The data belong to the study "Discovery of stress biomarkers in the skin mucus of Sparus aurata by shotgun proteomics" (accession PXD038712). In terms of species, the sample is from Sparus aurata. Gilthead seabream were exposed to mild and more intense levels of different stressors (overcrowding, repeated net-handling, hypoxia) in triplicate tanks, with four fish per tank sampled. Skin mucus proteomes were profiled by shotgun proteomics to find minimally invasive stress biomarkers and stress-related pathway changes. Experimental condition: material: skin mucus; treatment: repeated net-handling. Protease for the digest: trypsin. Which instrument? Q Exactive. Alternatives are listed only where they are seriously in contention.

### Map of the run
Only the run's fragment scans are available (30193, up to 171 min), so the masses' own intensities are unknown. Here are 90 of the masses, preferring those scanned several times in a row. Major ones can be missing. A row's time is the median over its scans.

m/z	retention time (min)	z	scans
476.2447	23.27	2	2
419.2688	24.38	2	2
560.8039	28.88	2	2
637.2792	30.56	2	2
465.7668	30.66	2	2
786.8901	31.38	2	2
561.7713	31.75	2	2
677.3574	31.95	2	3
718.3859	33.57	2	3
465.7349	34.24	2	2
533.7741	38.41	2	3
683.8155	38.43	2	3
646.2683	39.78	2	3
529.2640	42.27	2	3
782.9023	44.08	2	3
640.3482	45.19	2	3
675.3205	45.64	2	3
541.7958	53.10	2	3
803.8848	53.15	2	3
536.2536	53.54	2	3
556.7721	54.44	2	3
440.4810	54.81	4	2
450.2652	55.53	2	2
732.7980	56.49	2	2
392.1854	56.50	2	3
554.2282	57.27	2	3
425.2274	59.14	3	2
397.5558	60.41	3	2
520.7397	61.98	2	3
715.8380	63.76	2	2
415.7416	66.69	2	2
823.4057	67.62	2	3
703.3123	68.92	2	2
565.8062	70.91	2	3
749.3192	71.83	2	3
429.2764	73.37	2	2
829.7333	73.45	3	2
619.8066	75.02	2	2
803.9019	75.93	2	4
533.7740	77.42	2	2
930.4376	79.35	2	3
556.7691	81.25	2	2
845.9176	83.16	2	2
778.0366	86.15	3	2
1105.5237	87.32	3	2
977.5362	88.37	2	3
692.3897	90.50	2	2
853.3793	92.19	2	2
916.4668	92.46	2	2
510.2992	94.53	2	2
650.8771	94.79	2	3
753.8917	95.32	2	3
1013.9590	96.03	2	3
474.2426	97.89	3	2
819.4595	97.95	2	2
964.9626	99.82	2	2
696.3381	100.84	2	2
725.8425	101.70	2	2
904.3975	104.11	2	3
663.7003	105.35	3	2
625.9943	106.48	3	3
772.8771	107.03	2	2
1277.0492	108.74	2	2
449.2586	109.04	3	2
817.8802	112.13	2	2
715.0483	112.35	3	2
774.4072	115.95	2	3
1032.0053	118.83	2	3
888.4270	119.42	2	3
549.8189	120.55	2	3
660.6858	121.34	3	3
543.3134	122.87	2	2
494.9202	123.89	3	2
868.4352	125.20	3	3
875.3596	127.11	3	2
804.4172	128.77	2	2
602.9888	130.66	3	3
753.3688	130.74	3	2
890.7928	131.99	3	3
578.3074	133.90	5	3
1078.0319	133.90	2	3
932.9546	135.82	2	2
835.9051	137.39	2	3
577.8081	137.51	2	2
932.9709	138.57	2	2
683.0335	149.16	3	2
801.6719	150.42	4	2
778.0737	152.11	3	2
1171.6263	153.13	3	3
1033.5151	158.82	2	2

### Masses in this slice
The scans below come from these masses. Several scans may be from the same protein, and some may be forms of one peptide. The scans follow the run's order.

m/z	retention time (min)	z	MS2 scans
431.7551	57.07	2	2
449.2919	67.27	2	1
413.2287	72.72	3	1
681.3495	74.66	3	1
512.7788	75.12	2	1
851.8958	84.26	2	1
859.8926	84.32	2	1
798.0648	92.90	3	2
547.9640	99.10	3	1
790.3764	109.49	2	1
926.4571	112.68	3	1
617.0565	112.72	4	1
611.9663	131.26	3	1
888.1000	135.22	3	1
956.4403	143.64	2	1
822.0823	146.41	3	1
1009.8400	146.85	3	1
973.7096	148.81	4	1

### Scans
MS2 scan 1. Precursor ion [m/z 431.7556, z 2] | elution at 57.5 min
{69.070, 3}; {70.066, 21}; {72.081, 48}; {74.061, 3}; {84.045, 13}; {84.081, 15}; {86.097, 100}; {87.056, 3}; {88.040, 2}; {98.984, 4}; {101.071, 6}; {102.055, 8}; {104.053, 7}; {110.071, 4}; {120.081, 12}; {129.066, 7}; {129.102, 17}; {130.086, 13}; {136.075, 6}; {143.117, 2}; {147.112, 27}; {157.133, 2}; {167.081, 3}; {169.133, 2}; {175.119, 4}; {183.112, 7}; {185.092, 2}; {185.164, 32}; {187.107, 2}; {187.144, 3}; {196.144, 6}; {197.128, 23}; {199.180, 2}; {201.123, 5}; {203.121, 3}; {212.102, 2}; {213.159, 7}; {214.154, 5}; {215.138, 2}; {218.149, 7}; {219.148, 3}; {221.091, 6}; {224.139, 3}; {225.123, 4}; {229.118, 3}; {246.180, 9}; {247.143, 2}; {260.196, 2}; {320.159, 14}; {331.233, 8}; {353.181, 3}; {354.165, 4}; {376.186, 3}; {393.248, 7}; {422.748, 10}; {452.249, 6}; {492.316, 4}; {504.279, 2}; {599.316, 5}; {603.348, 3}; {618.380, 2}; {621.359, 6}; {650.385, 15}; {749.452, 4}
Candidates, best first: {"QIEVFVK": 0.99}
Marked peaks:
| m/z | ion |
|---|---|
| 72.081 | imm. V |
| 84.045 | imm. E-H2O |
| 84.081 | imm. K-NH3 |
| 86.097 | imm. L/I |
| 101.071 | a(1)+ |
| 102.055 | imm. E |
| 120.081 | imm. F |
| 129.102 | y(1)-H2O+ |
| 130.086 | y(1)-NH3+ |
| 147.112 | y(1)+ |
| 201.123 | int. EV-CO |
| 214.154 | a(2)+ |
| 219.148 | int. VF-CO |
| 224.139 | b(2)-H2O+ |
| 225.123 | b(2)-NH3+ |
| 229.118 | int. EV |
| 246.180 | y(2)+ |
| 247.143 | int. VF |
| 353.181 | b(3)-H2O+ |
| 354.165 | b(3)-NH3+ |
| 376.186 | int. EVF |
| 393.248 | y(3)+ |
| 422.748 | prec-H2O++ |
| 452.249 | b(4)-H2O+ |
| 492.316 | y(4)+ |
| 599.316 | b(5)-H2O+ |
| 603.348 | y(5)-H2O+ |
| 621.359 | y(5)+ |

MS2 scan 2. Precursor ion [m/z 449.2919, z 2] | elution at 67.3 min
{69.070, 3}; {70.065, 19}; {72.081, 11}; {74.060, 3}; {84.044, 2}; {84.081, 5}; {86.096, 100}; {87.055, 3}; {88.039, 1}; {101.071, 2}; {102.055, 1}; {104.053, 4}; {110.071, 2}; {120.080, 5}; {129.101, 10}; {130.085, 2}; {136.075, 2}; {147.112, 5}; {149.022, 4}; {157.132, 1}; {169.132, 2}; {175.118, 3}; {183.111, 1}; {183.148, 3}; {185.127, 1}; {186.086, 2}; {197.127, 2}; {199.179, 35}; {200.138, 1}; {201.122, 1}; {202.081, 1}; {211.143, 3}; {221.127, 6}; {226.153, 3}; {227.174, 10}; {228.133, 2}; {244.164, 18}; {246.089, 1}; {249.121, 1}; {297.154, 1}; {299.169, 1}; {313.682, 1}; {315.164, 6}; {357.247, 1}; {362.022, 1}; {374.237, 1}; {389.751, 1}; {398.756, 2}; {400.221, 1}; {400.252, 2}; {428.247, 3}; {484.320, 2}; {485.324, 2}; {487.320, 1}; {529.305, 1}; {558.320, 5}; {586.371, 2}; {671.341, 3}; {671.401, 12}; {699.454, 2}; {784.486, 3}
Candidates, best first: {"ILISNLPK": 0.99}
Marked peaks:
| m/z | ion |
|---|---|
| 70.065 | imm. P |
| 84.081 | imm. K-NH3 |
| 86.096 | imm. L/I |
| 87.055 | imm. N |
| 129.101 | y(1)-H2O+ |
| 130.085 | y(1)-NH3+ |
| 147.112 | y(1)+ |
| 183.111 | int. IS-H2O |
| 183.148 | int. LP-CO |
| 199.179 | a(2)+ |
| 200.138 | int. NL-CO |
| 201.122 | int. IS |
| 202.081 | int. SN |
| 211.143 | int. LP |
| 226.153 | y(2)-H2O+ |
| 227.174 | b(2)+ |
| 228.133 | int. NL |
| 244.164 | y(2)+ |
| 297.154 | int. ISN-H2O |
| 315.164 | int. ISN |
| 357.247 | y(3)+ |
| 428.247 | int. LISN |
| 558.320 | y(5)+ |
| 671.401 | y(6)+ |
| 784.486 | y(7)+ |

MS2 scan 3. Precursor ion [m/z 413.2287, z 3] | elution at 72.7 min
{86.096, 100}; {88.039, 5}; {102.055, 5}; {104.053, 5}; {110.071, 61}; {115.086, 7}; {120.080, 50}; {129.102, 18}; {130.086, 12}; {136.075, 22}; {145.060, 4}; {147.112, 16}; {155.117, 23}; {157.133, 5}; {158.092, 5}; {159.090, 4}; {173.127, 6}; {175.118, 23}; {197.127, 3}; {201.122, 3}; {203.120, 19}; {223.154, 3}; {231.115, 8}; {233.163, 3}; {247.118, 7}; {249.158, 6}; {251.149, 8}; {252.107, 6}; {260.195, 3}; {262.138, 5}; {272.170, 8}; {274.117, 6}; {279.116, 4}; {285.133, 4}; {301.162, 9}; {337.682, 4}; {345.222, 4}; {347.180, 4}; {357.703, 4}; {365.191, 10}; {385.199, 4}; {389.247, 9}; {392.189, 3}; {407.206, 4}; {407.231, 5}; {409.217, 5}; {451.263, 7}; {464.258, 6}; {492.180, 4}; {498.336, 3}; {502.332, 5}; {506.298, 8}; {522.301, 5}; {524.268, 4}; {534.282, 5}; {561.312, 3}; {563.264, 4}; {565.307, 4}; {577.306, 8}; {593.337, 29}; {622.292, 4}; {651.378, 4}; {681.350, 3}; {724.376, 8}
Candidates, best first: {"HGGIVHIYVDK": 0.99}
Marked peaks:
| m/z | ion |
|---|---|
| 86.096 | imm. L/I |
| 88.039 | imm. D |
| 110.071 | imm. H |
| 129.102 | y(1)-H2O+ |
| 130.086 | y(1)-NH3+ |
| 136.075 | imm. Y |
| 147.112 | y(1)+ |
| 223.154 | int. HI-CO |
| 251.149 | int. HI |
| 252.107 | b(3)+ |
| 262.138 | y(2)+ |
| 301.162 | b(6)++ |
| 347.180 | b(4)-H2O+ |
| 357.703 | b(7)++ |
| 365.191 | b(4)+ |
| 464.258 | b(5)+ |
| 524.268 | y(4)+ |

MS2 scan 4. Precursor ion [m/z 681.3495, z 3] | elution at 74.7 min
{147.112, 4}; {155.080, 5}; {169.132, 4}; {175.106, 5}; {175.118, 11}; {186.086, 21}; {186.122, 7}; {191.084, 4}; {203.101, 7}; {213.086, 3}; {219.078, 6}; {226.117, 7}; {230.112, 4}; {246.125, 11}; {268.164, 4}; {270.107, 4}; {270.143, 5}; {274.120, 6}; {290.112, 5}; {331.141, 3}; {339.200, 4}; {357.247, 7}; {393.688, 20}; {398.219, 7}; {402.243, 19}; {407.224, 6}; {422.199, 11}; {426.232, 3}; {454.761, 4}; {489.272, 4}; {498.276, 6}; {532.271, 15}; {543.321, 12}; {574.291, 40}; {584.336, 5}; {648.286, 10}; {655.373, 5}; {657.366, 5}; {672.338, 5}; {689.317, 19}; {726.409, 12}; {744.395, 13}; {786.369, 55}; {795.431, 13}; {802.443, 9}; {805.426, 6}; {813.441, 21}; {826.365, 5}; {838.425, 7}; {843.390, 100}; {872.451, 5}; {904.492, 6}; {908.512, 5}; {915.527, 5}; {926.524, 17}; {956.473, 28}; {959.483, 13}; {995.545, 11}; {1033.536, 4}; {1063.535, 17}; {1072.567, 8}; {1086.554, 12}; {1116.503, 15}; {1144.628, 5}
Candidates, best first: {"TTGKPVAASLC[+57.0215]IGPDGDLNR": 0.99}
Marked peaks:
| m/z | ion |
|---|---|
| 155.080 | int. GP |
| 175.106 | a(2)+ |
| 175.118 | y(1)+ |
| 186.122 | int. GK |
| 203.101 | b(2)+ |
| 213.086 | int. PD |
| 230.112 | int. AAS |
| 246.125 | int. LC[+57.0215]-CO |
| 268.164 | int. PVA |
| 270.107 | int. GPD |
| 274.120 | int. LC[+57.0215] |
| 331.141 | int. C[+57.0215]IG |
| 339.200 | int. PVAA |
| 393.688 | y(7)++ |
| 398.219 | b(9)-H2O++ |
| 402.243 | y(3)+ |
| 407.224 | b(9)++ |
| 422.199 | y(8)++ |
| 426.232 | int. PVAAS |
| 454.761 | b(10)-H2O++ |
| 574.291 | y(5)+ |
| 584.336 | b(6)+ |
| 655.373 | b(7)+ |
| 689.317 | y(6)+ |
| 726.409 | b(8)+ |
| 786.369 | y(7)+ |
| 795.431 | b(9)-H2O+ |
| 813.441 | b(9)+ |
| 826.365 | y(8)-NH3+ |
| 843.390 | y(8)+ |
| 908.512 | b(10)-H2O+ |
| 926.524 | b(10)+ |
| 956.473 | y(9)+ |
| 1086.554 | b(11)+ |
| 1116.503 | y(10)+ |

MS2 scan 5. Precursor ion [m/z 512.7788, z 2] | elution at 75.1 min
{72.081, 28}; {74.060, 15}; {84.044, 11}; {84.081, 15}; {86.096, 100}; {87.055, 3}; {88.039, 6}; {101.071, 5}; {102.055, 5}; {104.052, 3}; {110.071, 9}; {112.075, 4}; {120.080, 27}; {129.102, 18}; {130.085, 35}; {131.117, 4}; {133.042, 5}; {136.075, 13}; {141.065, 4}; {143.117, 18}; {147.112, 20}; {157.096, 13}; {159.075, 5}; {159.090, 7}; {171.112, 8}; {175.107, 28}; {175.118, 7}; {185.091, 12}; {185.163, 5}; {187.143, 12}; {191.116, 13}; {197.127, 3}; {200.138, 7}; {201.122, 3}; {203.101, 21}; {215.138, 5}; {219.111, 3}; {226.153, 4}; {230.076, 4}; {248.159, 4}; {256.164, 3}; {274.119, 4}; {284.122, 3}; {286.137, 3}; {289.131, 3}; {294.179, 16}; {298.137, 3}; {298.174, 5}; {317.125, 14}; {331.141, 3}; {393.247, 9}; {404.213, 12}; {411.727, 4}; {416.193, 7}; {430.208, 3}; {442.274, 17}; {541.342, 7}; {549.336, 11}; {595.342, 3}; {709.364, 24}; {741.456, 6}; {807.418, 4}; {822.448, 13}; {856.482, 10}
Candidates, best first: {"TTIC[+57.0215]GVVFK": 0.99}
Marked peaks:
| m/z | ion |
|---|---|
| 72.081 | imm. V |
| 74.060 | a(1)+ |
| 84.081 | imm. K-NH3 |
| 86.096 | imm. L/I |
| 120.080 | imm. F |
| 129.102 | y(1)-H2O+ |
| 130.085 | y(1)-NH3+ |
| 133.042 | imm. C(cam) |
| 147.112 | y(1)+ |
| 157.096 | int. GV |
| 175.107 | a(2)+ |
| 185.091 | b(2)-H2O+ |
| 187.143 | int. TI-CO |
| 197.127 | int. TI-H2O |
| 203.101 | b(2)+ |
| 215.138 | int. TI |
| 256.164 | int. GVV |
| 274.119 | int. IC[+57.0215] |
| 294.179 | y(2)+ |
| 298.174 | b(3)-H2O+ |
| 317.125 | int. C[+57.0215]GV |
| 331.141 | int. IC[+57.0215]G |
| 393.247 | y(3)+ |
| 411.727 | y(7)++ |
| 416.193 | int. C[+57.0215]GVV |
| 430.208 | int. IC[+57.0215]GV |
| 549.336 | y(5)+ |
| 709.364 | y(6)+ |
| 822.448 | y(7)+ |

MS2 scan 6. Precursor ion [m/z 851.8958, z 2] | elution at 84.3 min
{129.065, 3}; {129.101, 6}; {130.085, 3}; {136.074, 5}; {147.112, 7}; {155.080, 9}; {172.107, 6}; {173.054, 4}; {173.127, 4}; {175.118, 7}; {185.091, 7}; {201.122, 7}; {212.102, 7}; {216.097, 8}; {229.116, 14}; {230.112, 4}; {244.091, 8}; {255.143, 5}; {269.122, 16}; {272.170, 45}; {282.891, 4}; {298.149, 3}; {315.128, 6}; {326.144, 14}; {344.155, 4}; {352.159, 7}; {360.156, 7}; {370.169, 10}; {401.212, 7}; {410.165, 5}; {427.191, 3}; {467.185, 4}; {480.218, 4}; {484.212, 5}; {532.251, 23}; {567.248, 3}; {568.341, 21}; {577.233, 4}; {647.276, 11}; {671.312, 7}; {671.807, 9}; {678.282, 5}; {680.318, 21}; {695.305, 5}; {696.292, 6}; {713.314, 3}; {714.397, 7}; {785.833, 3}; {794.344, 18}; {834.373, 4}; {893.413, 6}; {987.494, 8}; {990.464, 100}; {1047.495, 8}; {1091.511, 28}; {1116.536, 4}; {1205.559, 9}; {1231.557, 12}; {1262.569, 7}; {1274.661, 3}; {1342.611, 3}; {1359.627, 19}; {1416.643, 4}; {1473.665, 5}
Candidates, best first: {"GATGGPGNTPVFDMEPR": 0.99}
Marked peaks:
| m/z | ion |
|---|---|
| 129.065 | b(2)+ |
| 155.080 | int. GP |
| 175.118 | y(1)+ |
| 212.102 | b(3)-H2O+ |
| 216.097 | int. NT |
| 230.112 | b(3)+ |
| 255.143 | y(2)-NH3+ |
| 269.122 | b(4)-H2O+ |
| 272.170 | y(2)+ |
| 326.144 | b(5)-H2O+ |
| 344.155 | b(5)+ |
| 370.169 | int. PGNT |
| 401.212 | y(3)+ |
| 480.218 | b(7)-H2O+ |
| 532.251 | y(4)+ |
| 647.276 | y(5)+ |
| 671.312 | y(12)-H2O++ |
| 671.807 | y(12)-NH3++ |
| 680.318 | y(12)++ |
| 695.305 | b(9)-H2O+ |
| 696.292 | b(9)-NH3+ |
| 713.314 | b(9)+ |
| 794.344 | y(6)+ |
| 893.413 | y(7)+ |
| 990.464 | y(8)+ |
| 1091.511 | y(9)+ |
| 1205.559 | y(10)+ |
| 1262.569 | y(11)+ |
| 1342.611 | y(12)-NH3+ |
| 1359.627 | y(12)+ |
| 1416.643 | y(13)+ |
| 1473.665 | y(14)+ |

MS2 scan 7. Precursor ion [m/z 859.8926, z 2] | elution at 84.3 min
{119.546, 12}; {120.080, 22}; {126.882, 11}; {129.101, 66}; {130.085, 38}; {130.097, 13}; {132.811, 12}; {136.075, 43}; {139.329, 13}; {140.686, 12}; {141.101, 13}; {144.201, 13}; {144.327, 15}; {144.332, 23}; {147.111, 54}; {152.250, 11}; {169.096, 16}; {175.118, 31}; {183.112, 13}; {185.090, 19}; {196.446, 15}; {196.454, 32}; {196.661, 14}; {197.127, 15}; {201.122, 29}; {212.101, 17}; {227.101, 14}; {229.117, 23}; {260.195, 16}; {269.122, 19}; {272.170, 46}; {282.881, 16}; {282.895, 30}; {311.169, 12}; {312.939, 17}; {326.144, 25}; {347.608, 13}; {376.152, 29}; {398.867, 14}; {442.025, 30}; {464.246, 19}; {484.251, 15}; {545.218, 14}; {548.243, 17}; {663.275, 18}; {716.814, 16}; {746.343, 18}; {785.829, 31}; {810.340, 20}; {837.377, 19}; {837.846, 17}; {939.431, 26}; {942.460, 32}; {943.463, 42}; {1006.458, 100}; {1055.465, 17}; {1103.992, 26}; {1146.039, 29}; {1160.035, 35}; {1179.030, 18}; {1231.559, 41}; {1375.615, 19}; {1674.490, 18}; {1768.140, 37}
Relative to scan 6, this peptide measures about 15.99 Da heavier. Recurring here: scan 6's y(1)+ and y(2)+. Shifted by that mass: that scan's y(4)+ to 548.243, y(5)+ to 663.275, y(6)+ to 810.340, y(8)+ to 1006.458, y(12)+ to 1375.615.
Candidates, best first: {"GATGGPGNTPVFDM[+15.9949]EPR": 0.90}
Marked peaks:
| m/z | ion |
|---|---|
| 120.080 | imm. F |
| 175.118 | y(1)+ |
| 212.101 | b(3)-H2O+ |
| 269.122 | b(4)-H2O+ |
| 272.170 | y(2)+ |
| 326.144 | b(5)-H2O+ |
| 484.251 | y(4)-CH4SO+ |
| 548.243 | y(4)+ |
| 663.275 | y(5)+ |
| 746.343 | y(6)-CH4SO+ |
| 810.340 | y(6)+ |
| 942.460 | y(8)-CH4SO+ |
| 1006.458 | y(8)+ |
| 1375.615 | y(12)+ |

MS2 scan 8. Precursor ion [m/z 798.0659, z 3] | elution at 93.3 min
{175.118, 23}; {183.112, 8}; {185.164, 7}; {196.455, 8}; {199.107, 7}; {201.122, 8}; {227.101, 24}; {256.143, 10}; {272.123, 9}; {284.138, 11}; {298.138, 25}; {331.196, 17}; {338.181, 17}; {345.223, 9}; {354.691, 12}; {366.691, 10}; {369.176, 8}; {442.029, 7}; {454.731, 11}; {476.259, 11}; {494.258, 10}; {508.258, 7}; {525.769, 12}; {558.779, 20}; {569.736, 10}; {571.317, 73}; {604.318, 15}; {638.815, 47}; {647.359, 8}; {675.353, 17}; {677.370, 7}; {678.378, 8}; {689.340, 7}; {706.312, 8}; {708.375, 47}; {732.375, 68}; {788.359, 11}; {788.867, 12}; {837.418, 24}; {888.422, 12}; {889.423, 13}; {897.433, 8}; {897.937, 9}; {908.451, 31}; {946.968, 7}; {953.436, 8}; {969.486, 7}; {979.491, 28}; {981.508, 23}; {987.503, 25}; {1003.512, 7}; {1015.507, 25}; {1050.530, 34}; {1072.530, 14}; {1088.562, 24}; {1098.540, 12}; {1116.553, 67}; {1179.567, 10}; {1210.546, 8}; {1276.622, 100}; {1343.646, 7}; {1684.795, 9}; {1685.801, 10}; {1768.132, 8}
Candidates, best first: {"RGYVQAGPWTPEAAAEHPEAVR": 0.99}
Marked peaks:
| m/z | ion |
|---|---|
| 175.118 | y(1)+ |
| 199.107 | int. TP |
| 227.101 | int. PE |
| 256.143 | int. PW-CO |
| 272.123 | int. EAA |
| 284.138 | int. PW |
| 298.138 | int. PEA |
| 338.181 | b(6)++ |
| 345.223 | y(3)+ |
| 354.691 | y(6)++ |
| 366.691 | b(7)++ |
| 369.176 | int. PEAA |
| 454.731 | y(8)++ |
| 476.259 | b(4)+ |
| 508.258 | b(9)++ |
| 525.769 | y(10)++ |
| 558.779 | b(10)++ |
| 571.317 | y(5)+ |
| 604.318 | b(5)+ |
| 638.815 | y(12)++ |
| 647.359 | a(6)+ |
| 675.353 | b(6)+ |
| 689.340 | y(13)++ |
| 708.375 | y(6)+ |
| 732.375 | b(7)+ |
| 837.418 | y(7)+ |
| 908.451 | y(8)+ |
| 979.491 | y(9)+ |
| 1015.507 | b(9)+ |
| 1050.530 | y(10)+ |
| 1088.562 | a(10)+ |
| 1098.540 | b(10)-H2O+ |
| 1116.553 | b(10)+ |
| 1179.567 | y(11)+ |
| 1276.622 | y(12)+ |
| 1684.795 | b(16)+ |
| 1685.801 | b(16)+ isotope |

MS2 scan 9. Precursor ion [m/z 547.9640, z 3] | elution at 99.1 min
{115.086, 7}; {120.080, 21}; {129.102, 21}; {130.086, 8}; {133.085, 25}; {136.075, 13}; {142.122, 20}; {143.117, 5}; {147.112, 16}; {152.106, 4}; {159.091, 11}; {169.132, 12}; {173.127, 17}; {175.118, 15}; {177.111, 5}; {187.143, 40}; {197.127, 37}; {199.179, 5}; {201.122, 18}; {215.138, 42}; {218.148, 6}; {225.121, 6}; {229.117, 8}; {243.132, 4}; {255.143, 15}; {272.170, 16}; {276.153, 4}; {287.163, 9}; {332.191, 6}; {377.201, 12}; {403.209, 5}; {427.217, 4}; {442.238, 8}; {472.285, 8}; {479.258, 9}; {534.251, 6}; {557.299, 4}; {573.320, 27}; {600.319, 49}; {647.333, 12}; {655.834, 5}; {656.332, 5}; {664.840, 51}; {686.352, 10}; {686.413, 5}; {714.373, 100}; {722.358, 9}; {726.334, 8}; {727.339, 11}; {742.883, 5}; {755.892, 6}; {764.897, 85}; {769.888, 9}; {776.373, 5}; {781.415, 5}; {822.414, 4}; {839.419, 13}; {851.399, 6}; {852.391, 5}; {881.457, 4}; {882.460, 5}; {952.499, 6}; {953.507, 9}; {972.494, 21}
Candidates, best first: {"ITVEARPVELMMPR": 0.99}
Marked peaks:
| m/z | ion |
|---|---|
| 173.127 | int. TV-CO |
| 175.118 | y(1)+ |
| 187.143 | a(2)+ |
| 197.127 | b(2)-H2O+ |
| 201.122 | int. TV |
| 215.138 | b(2)+ |
| 225.121 | int. EL-H2O |
| 229.117 | int. VE |
| 243.132 | int. EL |
| 255.143 | y(2)-NH3+ |
| 272.170 | y(2)+ |
| 403.209 | y(3)+ |
| 534.251 | y(4)+ |
| 600.319 | y(10)++ |
| 647.333 | y(5)+ |
| 655.834 | y(11)-H2O++ |
| 656.332 | y(11)-NH3++ |
| 664.840 | y(11)++ |
| 714.373 | y(12)++ |
| 755.892 | y(13)-H2O++ |
| 764.897 | y(13)++ |
| 776.373 | y(6)+ |
| 972.494 | y(8)+ |
Likely also present: TESHTGLLLLPVTEK/3 at m/z 546.64, with y(1)+ 147.112, y(2)+ 276.153, y(3)+ 377.201, y(5)+ 573.320, b(7)+ 726.334, b(8)+ 839.419, b(9)+ 952.499

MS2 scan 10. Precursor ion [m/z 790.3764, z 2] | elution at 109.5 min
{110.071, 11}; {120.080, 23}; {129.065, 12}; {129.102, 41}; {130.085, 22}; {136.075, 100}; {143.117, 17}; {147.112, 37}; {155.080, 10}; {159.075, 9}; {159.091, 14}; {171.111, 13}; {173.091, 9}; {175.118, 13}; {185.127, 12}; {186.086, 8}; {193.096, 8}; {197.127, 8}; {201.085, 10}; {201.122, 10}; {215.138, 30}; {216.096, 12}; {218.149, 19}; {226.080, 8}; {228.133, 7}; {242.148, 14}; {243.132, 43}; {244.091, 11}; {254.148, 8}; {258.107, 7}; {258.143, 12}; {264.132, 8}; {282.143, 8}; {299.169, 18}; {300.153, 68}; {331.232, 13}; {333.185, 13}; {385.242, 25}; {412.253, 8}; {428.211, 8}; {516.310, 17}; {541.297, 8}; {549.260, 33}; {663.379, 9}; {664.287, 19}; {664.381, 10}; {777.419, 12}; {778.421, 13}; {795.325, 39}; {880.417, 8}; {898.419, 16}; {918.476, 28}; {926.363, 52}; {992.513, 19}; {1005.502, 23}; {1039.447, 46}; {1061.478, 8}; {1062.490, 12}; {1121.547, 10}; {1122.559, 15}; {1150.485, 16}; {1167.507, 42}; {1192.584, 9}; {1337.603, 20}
Candidates, best first: {"IEGIQLMMDSETGR": 0.99}
Marked peaks:
| m/z | ion |
|---|---|
| 175.118 | y(1)+ |
| 215.138 | a(2)+ |
| 243.132 | b(2)+ |
| 282.143 | b(3)-H2O+ |
| 299.169 | int. GIQ |
| 300.153 | b(3)+ |
| 333.185 | y(3)+ |
| 412.253 | int. GIQL |
| 428.211 | int. EGIQ |
| 541.297 | b(5)+ |
| 549.260 | y(5)+ |
| 664.287 | y(6)+ |
| 795.325 | y(7)+ |
| 926.363 | y(8)+ |
| 1039.447 | y(9)+ |
| 1150.485 | y(10)-NH3+ |
| 1167.507 | y(10)+ |
| 1337.603 | y(12)+ |
Likely also present: TGVEQGPTAGYLAESQNFGQLAK/3 at m/z 789.39, with y(1)+ 147.112, b(2)+ 159.075, y(2)+ 218.149, b(3)+ 258.143, y(3)+ 331.232, y(5)+ 516.310, y(6)+ 663.379, y(7)+ 777.419, b(10)+ 898.419, y(9)+ 992.513, b(11)+ 1061.478, y(10)+ 1121.547, y(11)+ 1192.584

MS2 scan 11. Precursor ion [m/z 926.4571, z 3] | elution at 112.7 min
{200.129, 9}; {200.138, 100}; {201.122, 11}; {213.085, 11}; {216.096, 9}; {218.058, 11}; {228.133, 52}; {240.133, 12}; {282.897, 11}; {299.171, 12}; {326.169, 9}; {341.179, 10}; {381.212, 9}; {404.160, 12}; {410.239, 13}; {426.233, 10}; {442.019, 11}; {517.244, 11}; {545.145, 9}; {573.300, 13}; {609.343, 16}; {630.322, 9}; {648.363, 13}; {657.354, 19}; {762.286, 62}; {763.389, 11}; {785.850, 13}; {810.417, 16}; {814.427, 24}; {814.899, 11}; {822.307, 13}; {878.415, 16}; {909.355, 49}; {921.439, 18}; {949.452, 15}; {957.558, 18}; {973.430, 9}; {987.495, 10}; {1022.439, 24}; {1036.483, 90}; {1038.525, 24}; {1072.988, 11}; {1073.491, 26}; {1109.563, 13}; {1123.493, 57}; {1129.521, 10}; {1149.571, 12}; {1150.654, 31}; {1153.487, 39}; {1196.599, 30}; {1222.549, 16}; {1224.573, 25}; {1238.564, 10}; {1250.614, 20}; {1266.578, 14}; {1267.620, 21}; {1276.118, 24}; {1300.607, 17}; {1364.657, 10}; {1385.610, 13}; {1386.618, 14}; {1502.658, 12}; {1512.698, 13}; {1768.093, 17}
Candidates, best first: {"NIADDYIHVSATLNTISADDSTANKK": 0.90}
Marked peaks:
| m/z | ion |
|---|---|
| 200.138 | a(2)+ |
| 228.133 | b(2)+ |
| 299.171 | b(3)+ |
| 648.363 | y(6)+ |
| 763.389 | y(7)+ |
| 814.899 | b(15)++ |
| 878.415 | y(8)+ |
| 949.452 | y(9)+ |
| 1036.483 | y(10)+ |
| 1149.571 | y(11)+ |
| 1250.614 | y(12)+ |
| 1300.607 | b(12)+ |
| 1364.657 | y(13)+ |

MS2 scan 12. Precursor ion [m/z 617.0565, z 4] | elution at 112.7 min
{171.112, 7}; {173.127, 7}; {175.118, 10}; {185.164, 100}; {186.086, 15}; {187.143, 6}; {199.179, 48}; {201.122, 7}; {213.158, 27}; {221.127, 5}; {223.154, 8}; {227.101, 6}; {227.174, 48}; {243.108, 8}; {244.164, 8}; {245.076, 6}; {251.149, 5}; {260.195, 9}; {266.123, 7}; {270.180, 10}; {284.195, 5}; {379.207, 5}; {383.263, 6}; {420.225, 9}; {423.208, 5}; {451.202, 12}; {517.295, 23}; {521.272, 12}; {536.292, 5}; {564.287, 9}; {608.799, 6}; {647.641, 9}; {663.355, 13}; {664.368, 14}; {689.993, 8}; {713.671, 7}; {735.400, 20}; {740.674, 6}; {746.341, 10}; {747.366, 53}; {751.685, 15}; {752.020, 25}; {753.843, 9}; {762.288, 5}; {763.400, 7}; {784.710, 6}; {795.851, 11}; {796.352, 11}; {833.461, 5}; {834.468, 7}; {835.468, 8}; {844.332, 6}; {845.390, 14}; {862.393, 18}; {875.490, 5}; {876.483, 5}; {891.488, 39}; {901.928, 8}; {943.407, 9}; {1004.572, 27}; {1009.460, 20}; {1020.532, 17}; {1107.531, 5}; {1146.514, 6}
Candidates, best first: {"LVNAGAHIVGINC[+57.0215]HFDPETC[+57.0215]LK": 0.99}
Marked peaks:
| m/z | ion |
|---|---|
| 185.164 | a(2)+ |
| 213.158 | b(2)+ |
| 243.108 | int. NAG |
| 260.195 | y(2)+ |
| 266.123 | int. GAH |
| 270.180 | int. IVG |
| 379.207 | int. GAHI |
| 383.263 | int. IVGI |
| 420.225 | y(3)+ |
| 521.272 | y(4)+ |
| 663.355 | b(7)+ |
| 689.993 | y(18)+++ |
| 713.671 | y(19)+++ |
| 747.366 | y(6)+ |
| 751.685 | y(20)+++ |
| 752.020 | y(20)+++ isotope |
| 784.710 | y(21)+++ |
| 795.851 | y(13)++ |
| 796.352 | y(13)++ isotope |
| 845.390 | y(14)++ |
| 862.393 | y(7)+ |
| 901.928 | y(15)++ |
| 1009.460 | y(8)+ |
| 1146.514 | y(9)+ |
Likely also present: ILIGVAFPTATK/2 at m/z 615.88, with b(2)+ 227.174, y(5)+ 517.295, y(7)+ 735.400, y(8)+ 834.468, y(9)+ 891.488, y(10)+ 1004.572

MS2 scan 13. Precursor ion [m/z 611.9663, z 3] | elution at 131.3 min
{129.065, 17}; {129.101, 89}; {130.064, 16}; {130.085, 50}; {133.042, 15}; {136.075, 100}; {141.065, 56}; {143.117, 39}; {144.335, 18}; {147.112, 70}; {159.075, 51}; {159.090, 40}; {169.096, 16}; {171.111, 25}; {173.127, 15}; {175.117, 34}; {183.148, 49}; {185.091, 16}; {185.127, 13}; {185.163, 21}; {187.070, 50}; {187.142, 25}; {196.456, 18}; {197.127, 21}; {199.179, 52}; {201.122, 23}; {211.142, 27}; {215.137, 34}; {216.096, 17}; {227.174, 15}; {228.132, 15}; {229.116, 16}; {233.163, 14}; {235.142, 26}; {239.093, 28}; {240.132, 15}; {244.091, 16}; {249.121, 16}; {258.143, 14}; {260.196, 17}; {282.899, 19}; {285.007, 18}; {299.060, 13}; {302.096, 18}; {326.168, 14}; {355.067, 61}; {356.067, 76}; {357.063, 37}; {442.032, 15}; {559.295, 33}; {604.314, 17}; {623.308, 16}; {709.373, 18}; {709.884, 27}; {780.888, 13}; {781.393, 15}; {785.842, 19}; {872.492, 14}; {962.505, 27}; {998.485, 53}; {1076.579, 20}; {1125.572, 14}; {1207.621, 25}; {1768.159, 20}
Candidates, best first: {"ADDDPIMGFHQSFLLK": 0.99}
Marked peaks:
| m/z | ion |
|---|---|
| 129.101 | y(1)-H2O+ |
| 130.085 | y(1)-NH3+ |
| 147.112 | y(1)+ |
| 159.075 | a(2)+ |
| 187.070 | b(2)+ |
| 187.142 | y(3)++ |
| 260.196 | y(2)+ |
| 302.096 | b(3)+ |
| 326.168 | int. DPI |
| 604.314 | y(10)++ |
| 872.492 | y(7)+ |
| 1076.579 | y(9)+ |
| 1207.621 | y(10)+ |

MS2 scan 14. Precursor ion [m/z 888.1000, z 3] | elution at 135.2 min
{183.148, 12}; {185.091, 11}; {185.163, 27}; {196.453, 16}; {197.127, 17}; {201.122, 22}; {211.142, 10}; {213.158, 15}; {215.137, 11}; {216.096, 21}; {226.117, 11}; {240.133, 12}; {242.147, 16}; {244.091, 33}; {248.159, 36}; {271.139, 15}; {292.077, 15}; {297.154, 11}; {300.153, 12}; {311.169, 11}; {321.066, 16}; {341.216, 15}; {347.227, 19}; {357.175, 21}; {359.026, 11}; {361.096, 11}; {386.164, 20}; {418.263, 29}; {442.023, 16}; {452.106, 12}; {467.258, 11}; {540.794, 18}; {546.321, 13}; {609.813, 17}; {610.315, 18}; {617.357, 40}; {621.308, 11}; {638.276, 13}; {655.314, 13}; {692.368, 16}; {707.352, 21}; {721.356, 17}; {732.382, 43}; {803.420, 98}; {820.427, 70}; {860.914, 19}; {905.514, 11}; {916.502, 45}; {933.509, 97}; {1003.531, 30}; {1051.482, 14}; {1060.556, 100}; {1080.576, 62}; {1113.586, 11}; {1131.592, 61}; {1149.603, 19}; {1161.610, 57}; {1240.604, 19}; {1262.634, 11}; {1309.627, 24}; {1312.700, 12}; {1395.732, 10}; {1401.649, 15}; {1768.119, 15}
Candidates, best first: {"VIQVHDQIFC[+57.0215]C[+57.0215]MAGSLADAQAVTK": 0.99}
Marked peaks:
| m/z | ion |
|---|---|
| 185.163 | a(2)+ |
| 201.122 | y(4)-NH3++ |
| 213.158 | b(2)+ |
| 216.096 | int. AGS |
| 242.147 | int. IQ |
| 244.091 | int. DQ |
| 248.159 | y(2)+ |
| 271.139 | int. AQA |
| 292.077 | int. C[+57.0215]M |
| 300.153 | int. LAD |
| 321.066 | int. C[+57.0215]C[+57.0215] |
| 341.216 | b(3)+ |
| 347.227 | y(3)+ |
| 357.175 | int. DQI |
| 386.164 | int. ADAQ |
| 418.263 | y(4)+ |
| 452.106 | int. C[+57.0215]C[+57.0215]M |
| 467.258 | b(8)++ |
| 540.794 | b(9)++ |
| 546.321 | y(5)+ |
| 617.357 | y(6)+ |
| 692.368 | b(6)+ |
| 732.382 | y(7)+ |
| 803.420 | y(8)+ |
| 820.427 | b(7)+ |
| 905.514 | a(8)+ |
| 916.502 | y(9)+ |
| 933.509 | b(8)+ |
| 1003.531 | y(10)+ |
| 1060.556 | y(11)+ |
| 1080.576 | b(9)+ |
| 1113.586 | y(12)-H2O+ |
| 1131.592 | y(12)+ |
| 1240.604 | b(10)+ |
| 1262.634 | y(13)+ |

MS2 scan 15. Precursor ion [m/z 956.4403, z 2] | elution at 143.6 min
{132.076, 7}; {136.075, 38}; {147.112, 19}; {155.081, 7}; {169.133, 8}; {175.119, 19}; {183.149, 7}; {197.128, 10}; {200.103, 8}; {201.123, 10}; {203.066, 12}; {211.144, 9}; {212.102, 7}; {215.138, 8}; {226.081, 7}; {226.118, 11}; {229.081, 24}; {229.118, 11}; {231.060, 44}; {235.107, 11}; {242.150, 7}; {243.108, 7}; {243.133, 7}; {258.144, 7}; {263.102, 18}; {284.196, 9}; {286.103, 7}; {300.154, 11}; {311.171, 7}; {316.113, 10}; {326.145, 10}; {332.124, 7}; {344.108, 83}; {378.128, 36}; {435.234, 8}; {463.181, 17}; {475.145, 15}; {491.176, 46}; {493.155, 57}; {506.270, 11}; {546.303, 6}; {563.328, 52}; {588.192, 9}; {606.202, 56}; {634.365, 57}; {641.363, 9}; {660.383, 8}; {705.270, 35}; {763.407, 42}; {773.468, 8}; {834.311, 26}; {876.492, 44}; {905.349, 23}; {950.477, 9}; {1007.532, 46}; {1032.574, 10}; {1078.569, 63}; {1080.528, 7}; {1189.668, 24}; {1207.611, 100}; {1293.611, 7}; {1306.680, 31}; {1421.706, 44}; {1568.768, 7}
Candidates, best first: {"[+42.0106]-ADDFDVEAMLEAPYRK": 0.99}
Marked peaks:
| m/z | ion |
|---|---|
| 136.075 | imm. Y |
| 147.112 | y(1)+ |
| 201.123 | int. VE-CO |
| 203.066 | int. DD-CO |
| 215.138 | int. LE-CO |
| 229.081 | b(2)+ |
| 229.118 | int. VE |
| 231.060 | int. DD |
| 235.107 | int. DF-CO |
| 243.133 | int. LE |
| 263.102 | int. DF |
| 300.154 | int. VEA |
| 316.113 | a(3)+ |
| 332.124 | int. EAM |
| 344.108 | b(3)+ |
| 378.128 | int. DDF |
| 463.181 | a(4)+ |
| 491.176 | b(4)+ |
| 493.155 | int. DDFD |
| 546.303 | y(4)-NH3+ |
| 563.328 | y(4)+ |
| 588.192 | b(5)-H2O+ |
| 606.202 | b(5)+ |
| 634.365 | y(5)+ |
| 705.270 | b(6)+ |
| 763.407 | y(6)+ |
| 834.311 | b(7)+ |
| 876.492 | y(7)+ |
| 905.349 | b(8)+ |
| 1007.532 | y(8)+ |
| 1078.569 | y(9)+ |
| 1207.611 | y(10)+ |
| 1306.680 | y(11)+ |
| 1421.706 | y(12)+ |
| 1568.768 | y(13)+ |

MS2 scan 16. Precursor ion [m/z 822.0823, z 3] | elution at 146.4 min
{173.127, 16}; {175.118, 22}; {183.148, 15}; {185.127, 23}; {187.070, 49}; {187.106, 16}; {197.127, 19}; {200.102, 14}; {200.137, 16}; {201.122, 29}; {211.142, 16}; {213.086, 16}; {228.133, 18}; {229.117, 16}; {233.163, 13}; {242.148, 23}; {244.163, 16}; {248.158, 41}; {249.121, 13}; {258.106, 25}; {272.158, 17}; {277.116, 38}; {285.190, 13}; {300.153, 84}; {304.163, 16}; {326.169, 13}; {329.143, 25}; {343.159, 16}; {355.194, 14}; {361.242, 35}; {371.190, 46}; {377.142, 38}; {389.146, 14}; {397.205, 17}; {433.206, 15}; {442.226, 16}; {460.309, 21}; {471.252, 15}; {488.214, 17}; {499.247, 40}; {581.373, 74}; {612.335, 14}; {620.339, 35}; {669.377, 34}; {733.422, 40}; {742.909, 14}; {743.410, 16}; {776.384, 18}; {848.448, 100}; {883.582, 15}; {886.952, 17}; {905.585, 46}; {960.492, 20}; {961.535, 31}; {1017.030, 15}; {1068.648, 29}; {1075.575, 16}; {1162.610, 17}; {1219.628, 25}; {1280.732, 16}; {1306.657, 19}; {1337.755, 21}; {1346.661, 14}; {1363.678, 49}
Candidates, best first: {"DAIAAGIFNDLGSGSNIDLC[+57.0215]VITK": 0.99}
Marked peaks:
| m/z | ion |
|---|---|
| 185.127 | int. AI |
| 187.070 | b(2)+ |
| 200.102 | int. AAG |
| 200.137 | int. NI-CO |
| 201.122 | int. DL-CO |
| 228.133 | int. NI |
| 229.117 | int. DL |
| 242.148 | int. AGI |
| 248.158 | y(2)+ |
| 272.158 | a(3)+ |
| 300.153 | b(3)+ |
| 343.159 | int. NDL |
| 361.242 | y(3)+ |
| 371.190 | b(4)+ |
| 377.142 | int. FND |
| 389.146 | int. DLC[+57.0215] |
| 442.226 | b(5)+ |
| 460.309 | y(4)+ |
| 471.252 | a(6)+ |
| 488.214 | int. DLC[+57.0215]V |
| 499.247 | b(6)+ |
| 612.335 | b(7)+ |
| 620.339 | y(5)+ |
| 733.422 | y(6)+ |
| 848.448 | y(7)+ |
| 961.535 | y(8)+ |
| 1075.575 | y(9)+ |
| 1162.610 | y(10)+ |
| 1219.628 | y(11)+ |
| 1306.657 | y(12)+ |
| 1346.661 | y(13)-NH3+ |
| 1363.678 | y(13)+ |

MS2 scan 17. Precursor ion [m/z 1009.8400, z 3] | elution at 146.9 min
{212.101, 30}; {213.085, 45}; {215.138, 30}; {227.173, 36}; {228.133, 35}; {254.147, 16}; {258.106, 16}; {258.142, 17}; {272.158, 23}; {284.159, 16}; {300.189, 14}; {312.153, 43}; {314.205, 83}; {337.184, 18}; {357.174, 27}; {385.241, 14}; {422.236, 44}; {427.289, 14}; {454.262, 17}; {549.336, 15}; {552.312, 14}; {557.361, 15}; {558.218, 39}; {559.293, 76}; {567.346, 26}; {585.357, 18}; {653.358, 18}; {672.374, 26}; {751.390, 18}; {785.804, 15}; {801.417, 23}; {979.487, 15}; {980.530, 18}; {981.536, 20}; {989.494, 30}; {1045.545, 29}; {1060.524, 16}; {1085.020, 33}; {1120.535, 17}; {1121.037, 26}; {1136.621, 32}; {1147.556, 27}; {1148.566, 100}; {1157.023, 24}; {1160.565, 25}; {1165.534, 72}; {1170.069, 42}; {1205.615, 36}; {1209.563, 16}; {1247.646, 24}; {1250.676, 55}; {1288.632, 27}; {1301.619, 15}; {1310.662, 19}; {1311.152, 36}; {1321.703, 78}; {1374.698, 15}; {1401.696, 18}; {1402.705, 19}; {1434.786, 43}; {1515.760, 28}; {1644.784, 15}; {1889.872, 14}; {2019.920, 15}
Candidates, best first: {"TVLLTGIPDVMDQENLQDMLEIHFQK": 0.98}
Marked peaks:
| m/z | ion |
|---|---|
| 254.147 | int. LTG-H2O |
| 258.142 | y(2)-NH3+ |
| 272.158 | int. LTG |
| 312.153 | int. PDV |
| 314.205 | b(3)+ |
| 357.174 | int. ENL |
| 385.241 | int. LLTG |
| 422.236 | y(3)+ |
| 427.289 | b(4)+ |
| 557.361 | a(6)+ |
| 558.218 | int. PDVMD |
| 559.293 | y(4)+ |
| 567.346 | b(6)-H2O+ |
| 585.357 | b(6)+ |
| 672.374 | y(5)+ |
| 801.417 | y(6)+ |
| 1045.545 | y(8)+ |
| 1157.023 | y(19)-NH3++ |
| 1160.565 | y(9)+ |
| 1165.534 | y(19)++ |
| 1288.632 | y(10)+ |
| 1401.696 | y(11)+ |
| 1402.705 | y(11)+ isotope |
| 1515.760 | y(12)+ |
| 1644.784 | y(13)+ |

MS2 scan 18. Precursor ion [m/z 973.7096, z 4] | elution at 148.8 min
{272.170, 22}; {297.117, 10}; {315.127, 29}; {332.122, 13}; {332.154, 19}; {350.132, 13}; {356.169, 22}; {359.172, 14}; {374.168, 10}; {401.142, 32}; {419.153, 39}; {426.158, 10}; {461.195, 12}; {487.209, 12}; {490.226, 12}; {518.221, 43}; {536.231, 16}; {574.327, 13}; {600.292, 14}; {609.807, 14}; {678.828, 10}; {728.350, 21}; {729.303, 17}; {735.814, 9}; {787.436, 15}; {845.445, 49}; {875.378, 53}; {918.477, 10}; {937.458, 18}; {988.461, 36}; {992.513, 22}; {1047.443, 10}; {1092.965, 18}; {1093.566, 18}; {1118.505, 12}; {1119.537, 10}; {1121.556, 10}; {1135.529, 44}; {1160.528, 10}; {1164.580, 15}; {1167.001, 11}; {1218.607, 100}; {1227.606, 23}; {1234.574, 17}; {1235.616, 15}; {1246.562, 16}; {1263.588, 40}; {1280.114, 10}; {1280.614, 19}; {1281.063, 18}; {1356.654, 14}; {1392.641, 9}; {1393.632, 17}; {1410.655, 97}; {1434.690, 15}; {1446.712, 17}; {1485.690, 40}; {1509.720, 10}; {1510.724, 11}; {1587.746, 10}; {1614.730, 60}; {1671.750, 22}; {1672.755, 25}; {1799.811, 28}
Candidates, best first: {"AHFMIQPLAYHTPDC[+57.0215]GC[+57.0215]QGFIDLPEFPFSLEPR at M+1": 0.90}
Marked peaks:
| m/z | ion |
|---|---|
| 272.170 | y(2)+ |
| 356.169 | b(3)+ |
| 374.168 | int. PEF |
| 487.209 | b(4)+ |
| 600.292 | b(5)+ |
| 609.807 | y(10)++ |
| 728.350 | b(6)+ |
| 845.445 | y(7)+ |
| 992.513 | y(8)+ |
| 1092.965 | b(19)++ |
| 1121.556 | y(9)+ |
| 1135.529 | y(29)+++ |
| 1218.607 | y(10)+ |
| 1446.712 | y(12)+ |

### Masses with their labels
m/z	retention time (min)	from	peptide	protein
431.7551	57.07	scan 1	QIEVFVK	Betaine-homocysteine methyltransferase (A0A671VFF0)
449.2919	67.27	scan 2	ILISNLPK	IFI35
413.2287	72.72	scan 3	HGGIVHIYVDK	RBM39
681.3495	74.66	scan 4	TTGKPVAASLC[+57.0215]IGPDGDLNR	Betaine-homocysteine methyltransferase (A0A671VFF0)
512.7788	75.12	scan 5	TTIC[+57.0215]GVVFK	PSMB7
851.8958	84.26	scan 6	GATGGPGNTPVFDMEPR	IFI35
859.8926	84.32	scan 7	GATGGPGNTPVFDM[+15.9949]EPR	IFI35
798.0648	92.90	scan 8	RGYVQAGPWTPEAAAEHPEAVR	Betaine-homocysteine methyltransferase (A0A671VFF0)
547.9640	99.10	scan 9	ITVEARPVELMMPR	IFI35
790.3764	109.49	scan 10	IEGIQLMMDSETGR	RBM39
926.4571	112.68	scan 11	NIADDYIHVSATLNTISADDSTANKK	SNX5
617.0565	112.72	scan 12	LVNAGAHIVGINC[+57.0215]HFDPETC[+57.0215]LK	Betaine-homocysteine methyltransferase (A0A671VFF0)
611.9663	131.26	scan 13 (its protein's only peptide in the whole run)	ADDDPIMGFHQSFLLK	NUTF2 (rests on one peptide)
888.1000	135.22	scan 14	VIQVHDQIFC[+57.0215]C[+57.0215]MAGSLADAQAVTK	psmb12
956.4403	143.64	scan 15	[+42.0106]-ADDFDVEAMLEAPYRK	RBM39
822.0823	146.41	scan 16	DAIAAGIFNDLGSGSNIDLC[+57.0215]VITK	PSMB7
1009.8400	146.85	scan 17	TVLLTGIPDVMDQENLQDMLEIHFQK	IFI35
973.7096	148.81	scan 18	AHFMIQPLAYHTPDC[+57.0215]GC[+57.0215]QGFIDLPEFPFSLEPR at M+1	Betaine-homocysteine methyltransferase (A0A671VFF0)

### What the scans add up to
- Scans 1, 4, 8, 12 and 18: 5 peptides of Betaine-homocysteine methyltransferase (LOC115592654, A0A671VFF0). These scans cover residues 73-94, 179-185, 211-230, 240-261 and 277-309 of its 440 residues.
- Scans 2, 6, 7, 9 and 17: 4 peptides of Interferon-induced protein 35 (IFI35, A0A671X926). These scans cover residues 135-151, 190-203, 216-223 and 312-337 of its 383 residues.
- Scans 3, 10 and 15: 3 peptides of RNA-binding protein 39 (RBM39, A0A671XHN3). These scans cover residues 2-17, 255-268 and 427-437 of its 500 residues.
- Scans 5 and 16: 2 peptides of Proteasome subunit beta (PSMB7, A0A671XMX3). These scans cover residues 44-52 and 200-223 of its 289 residues.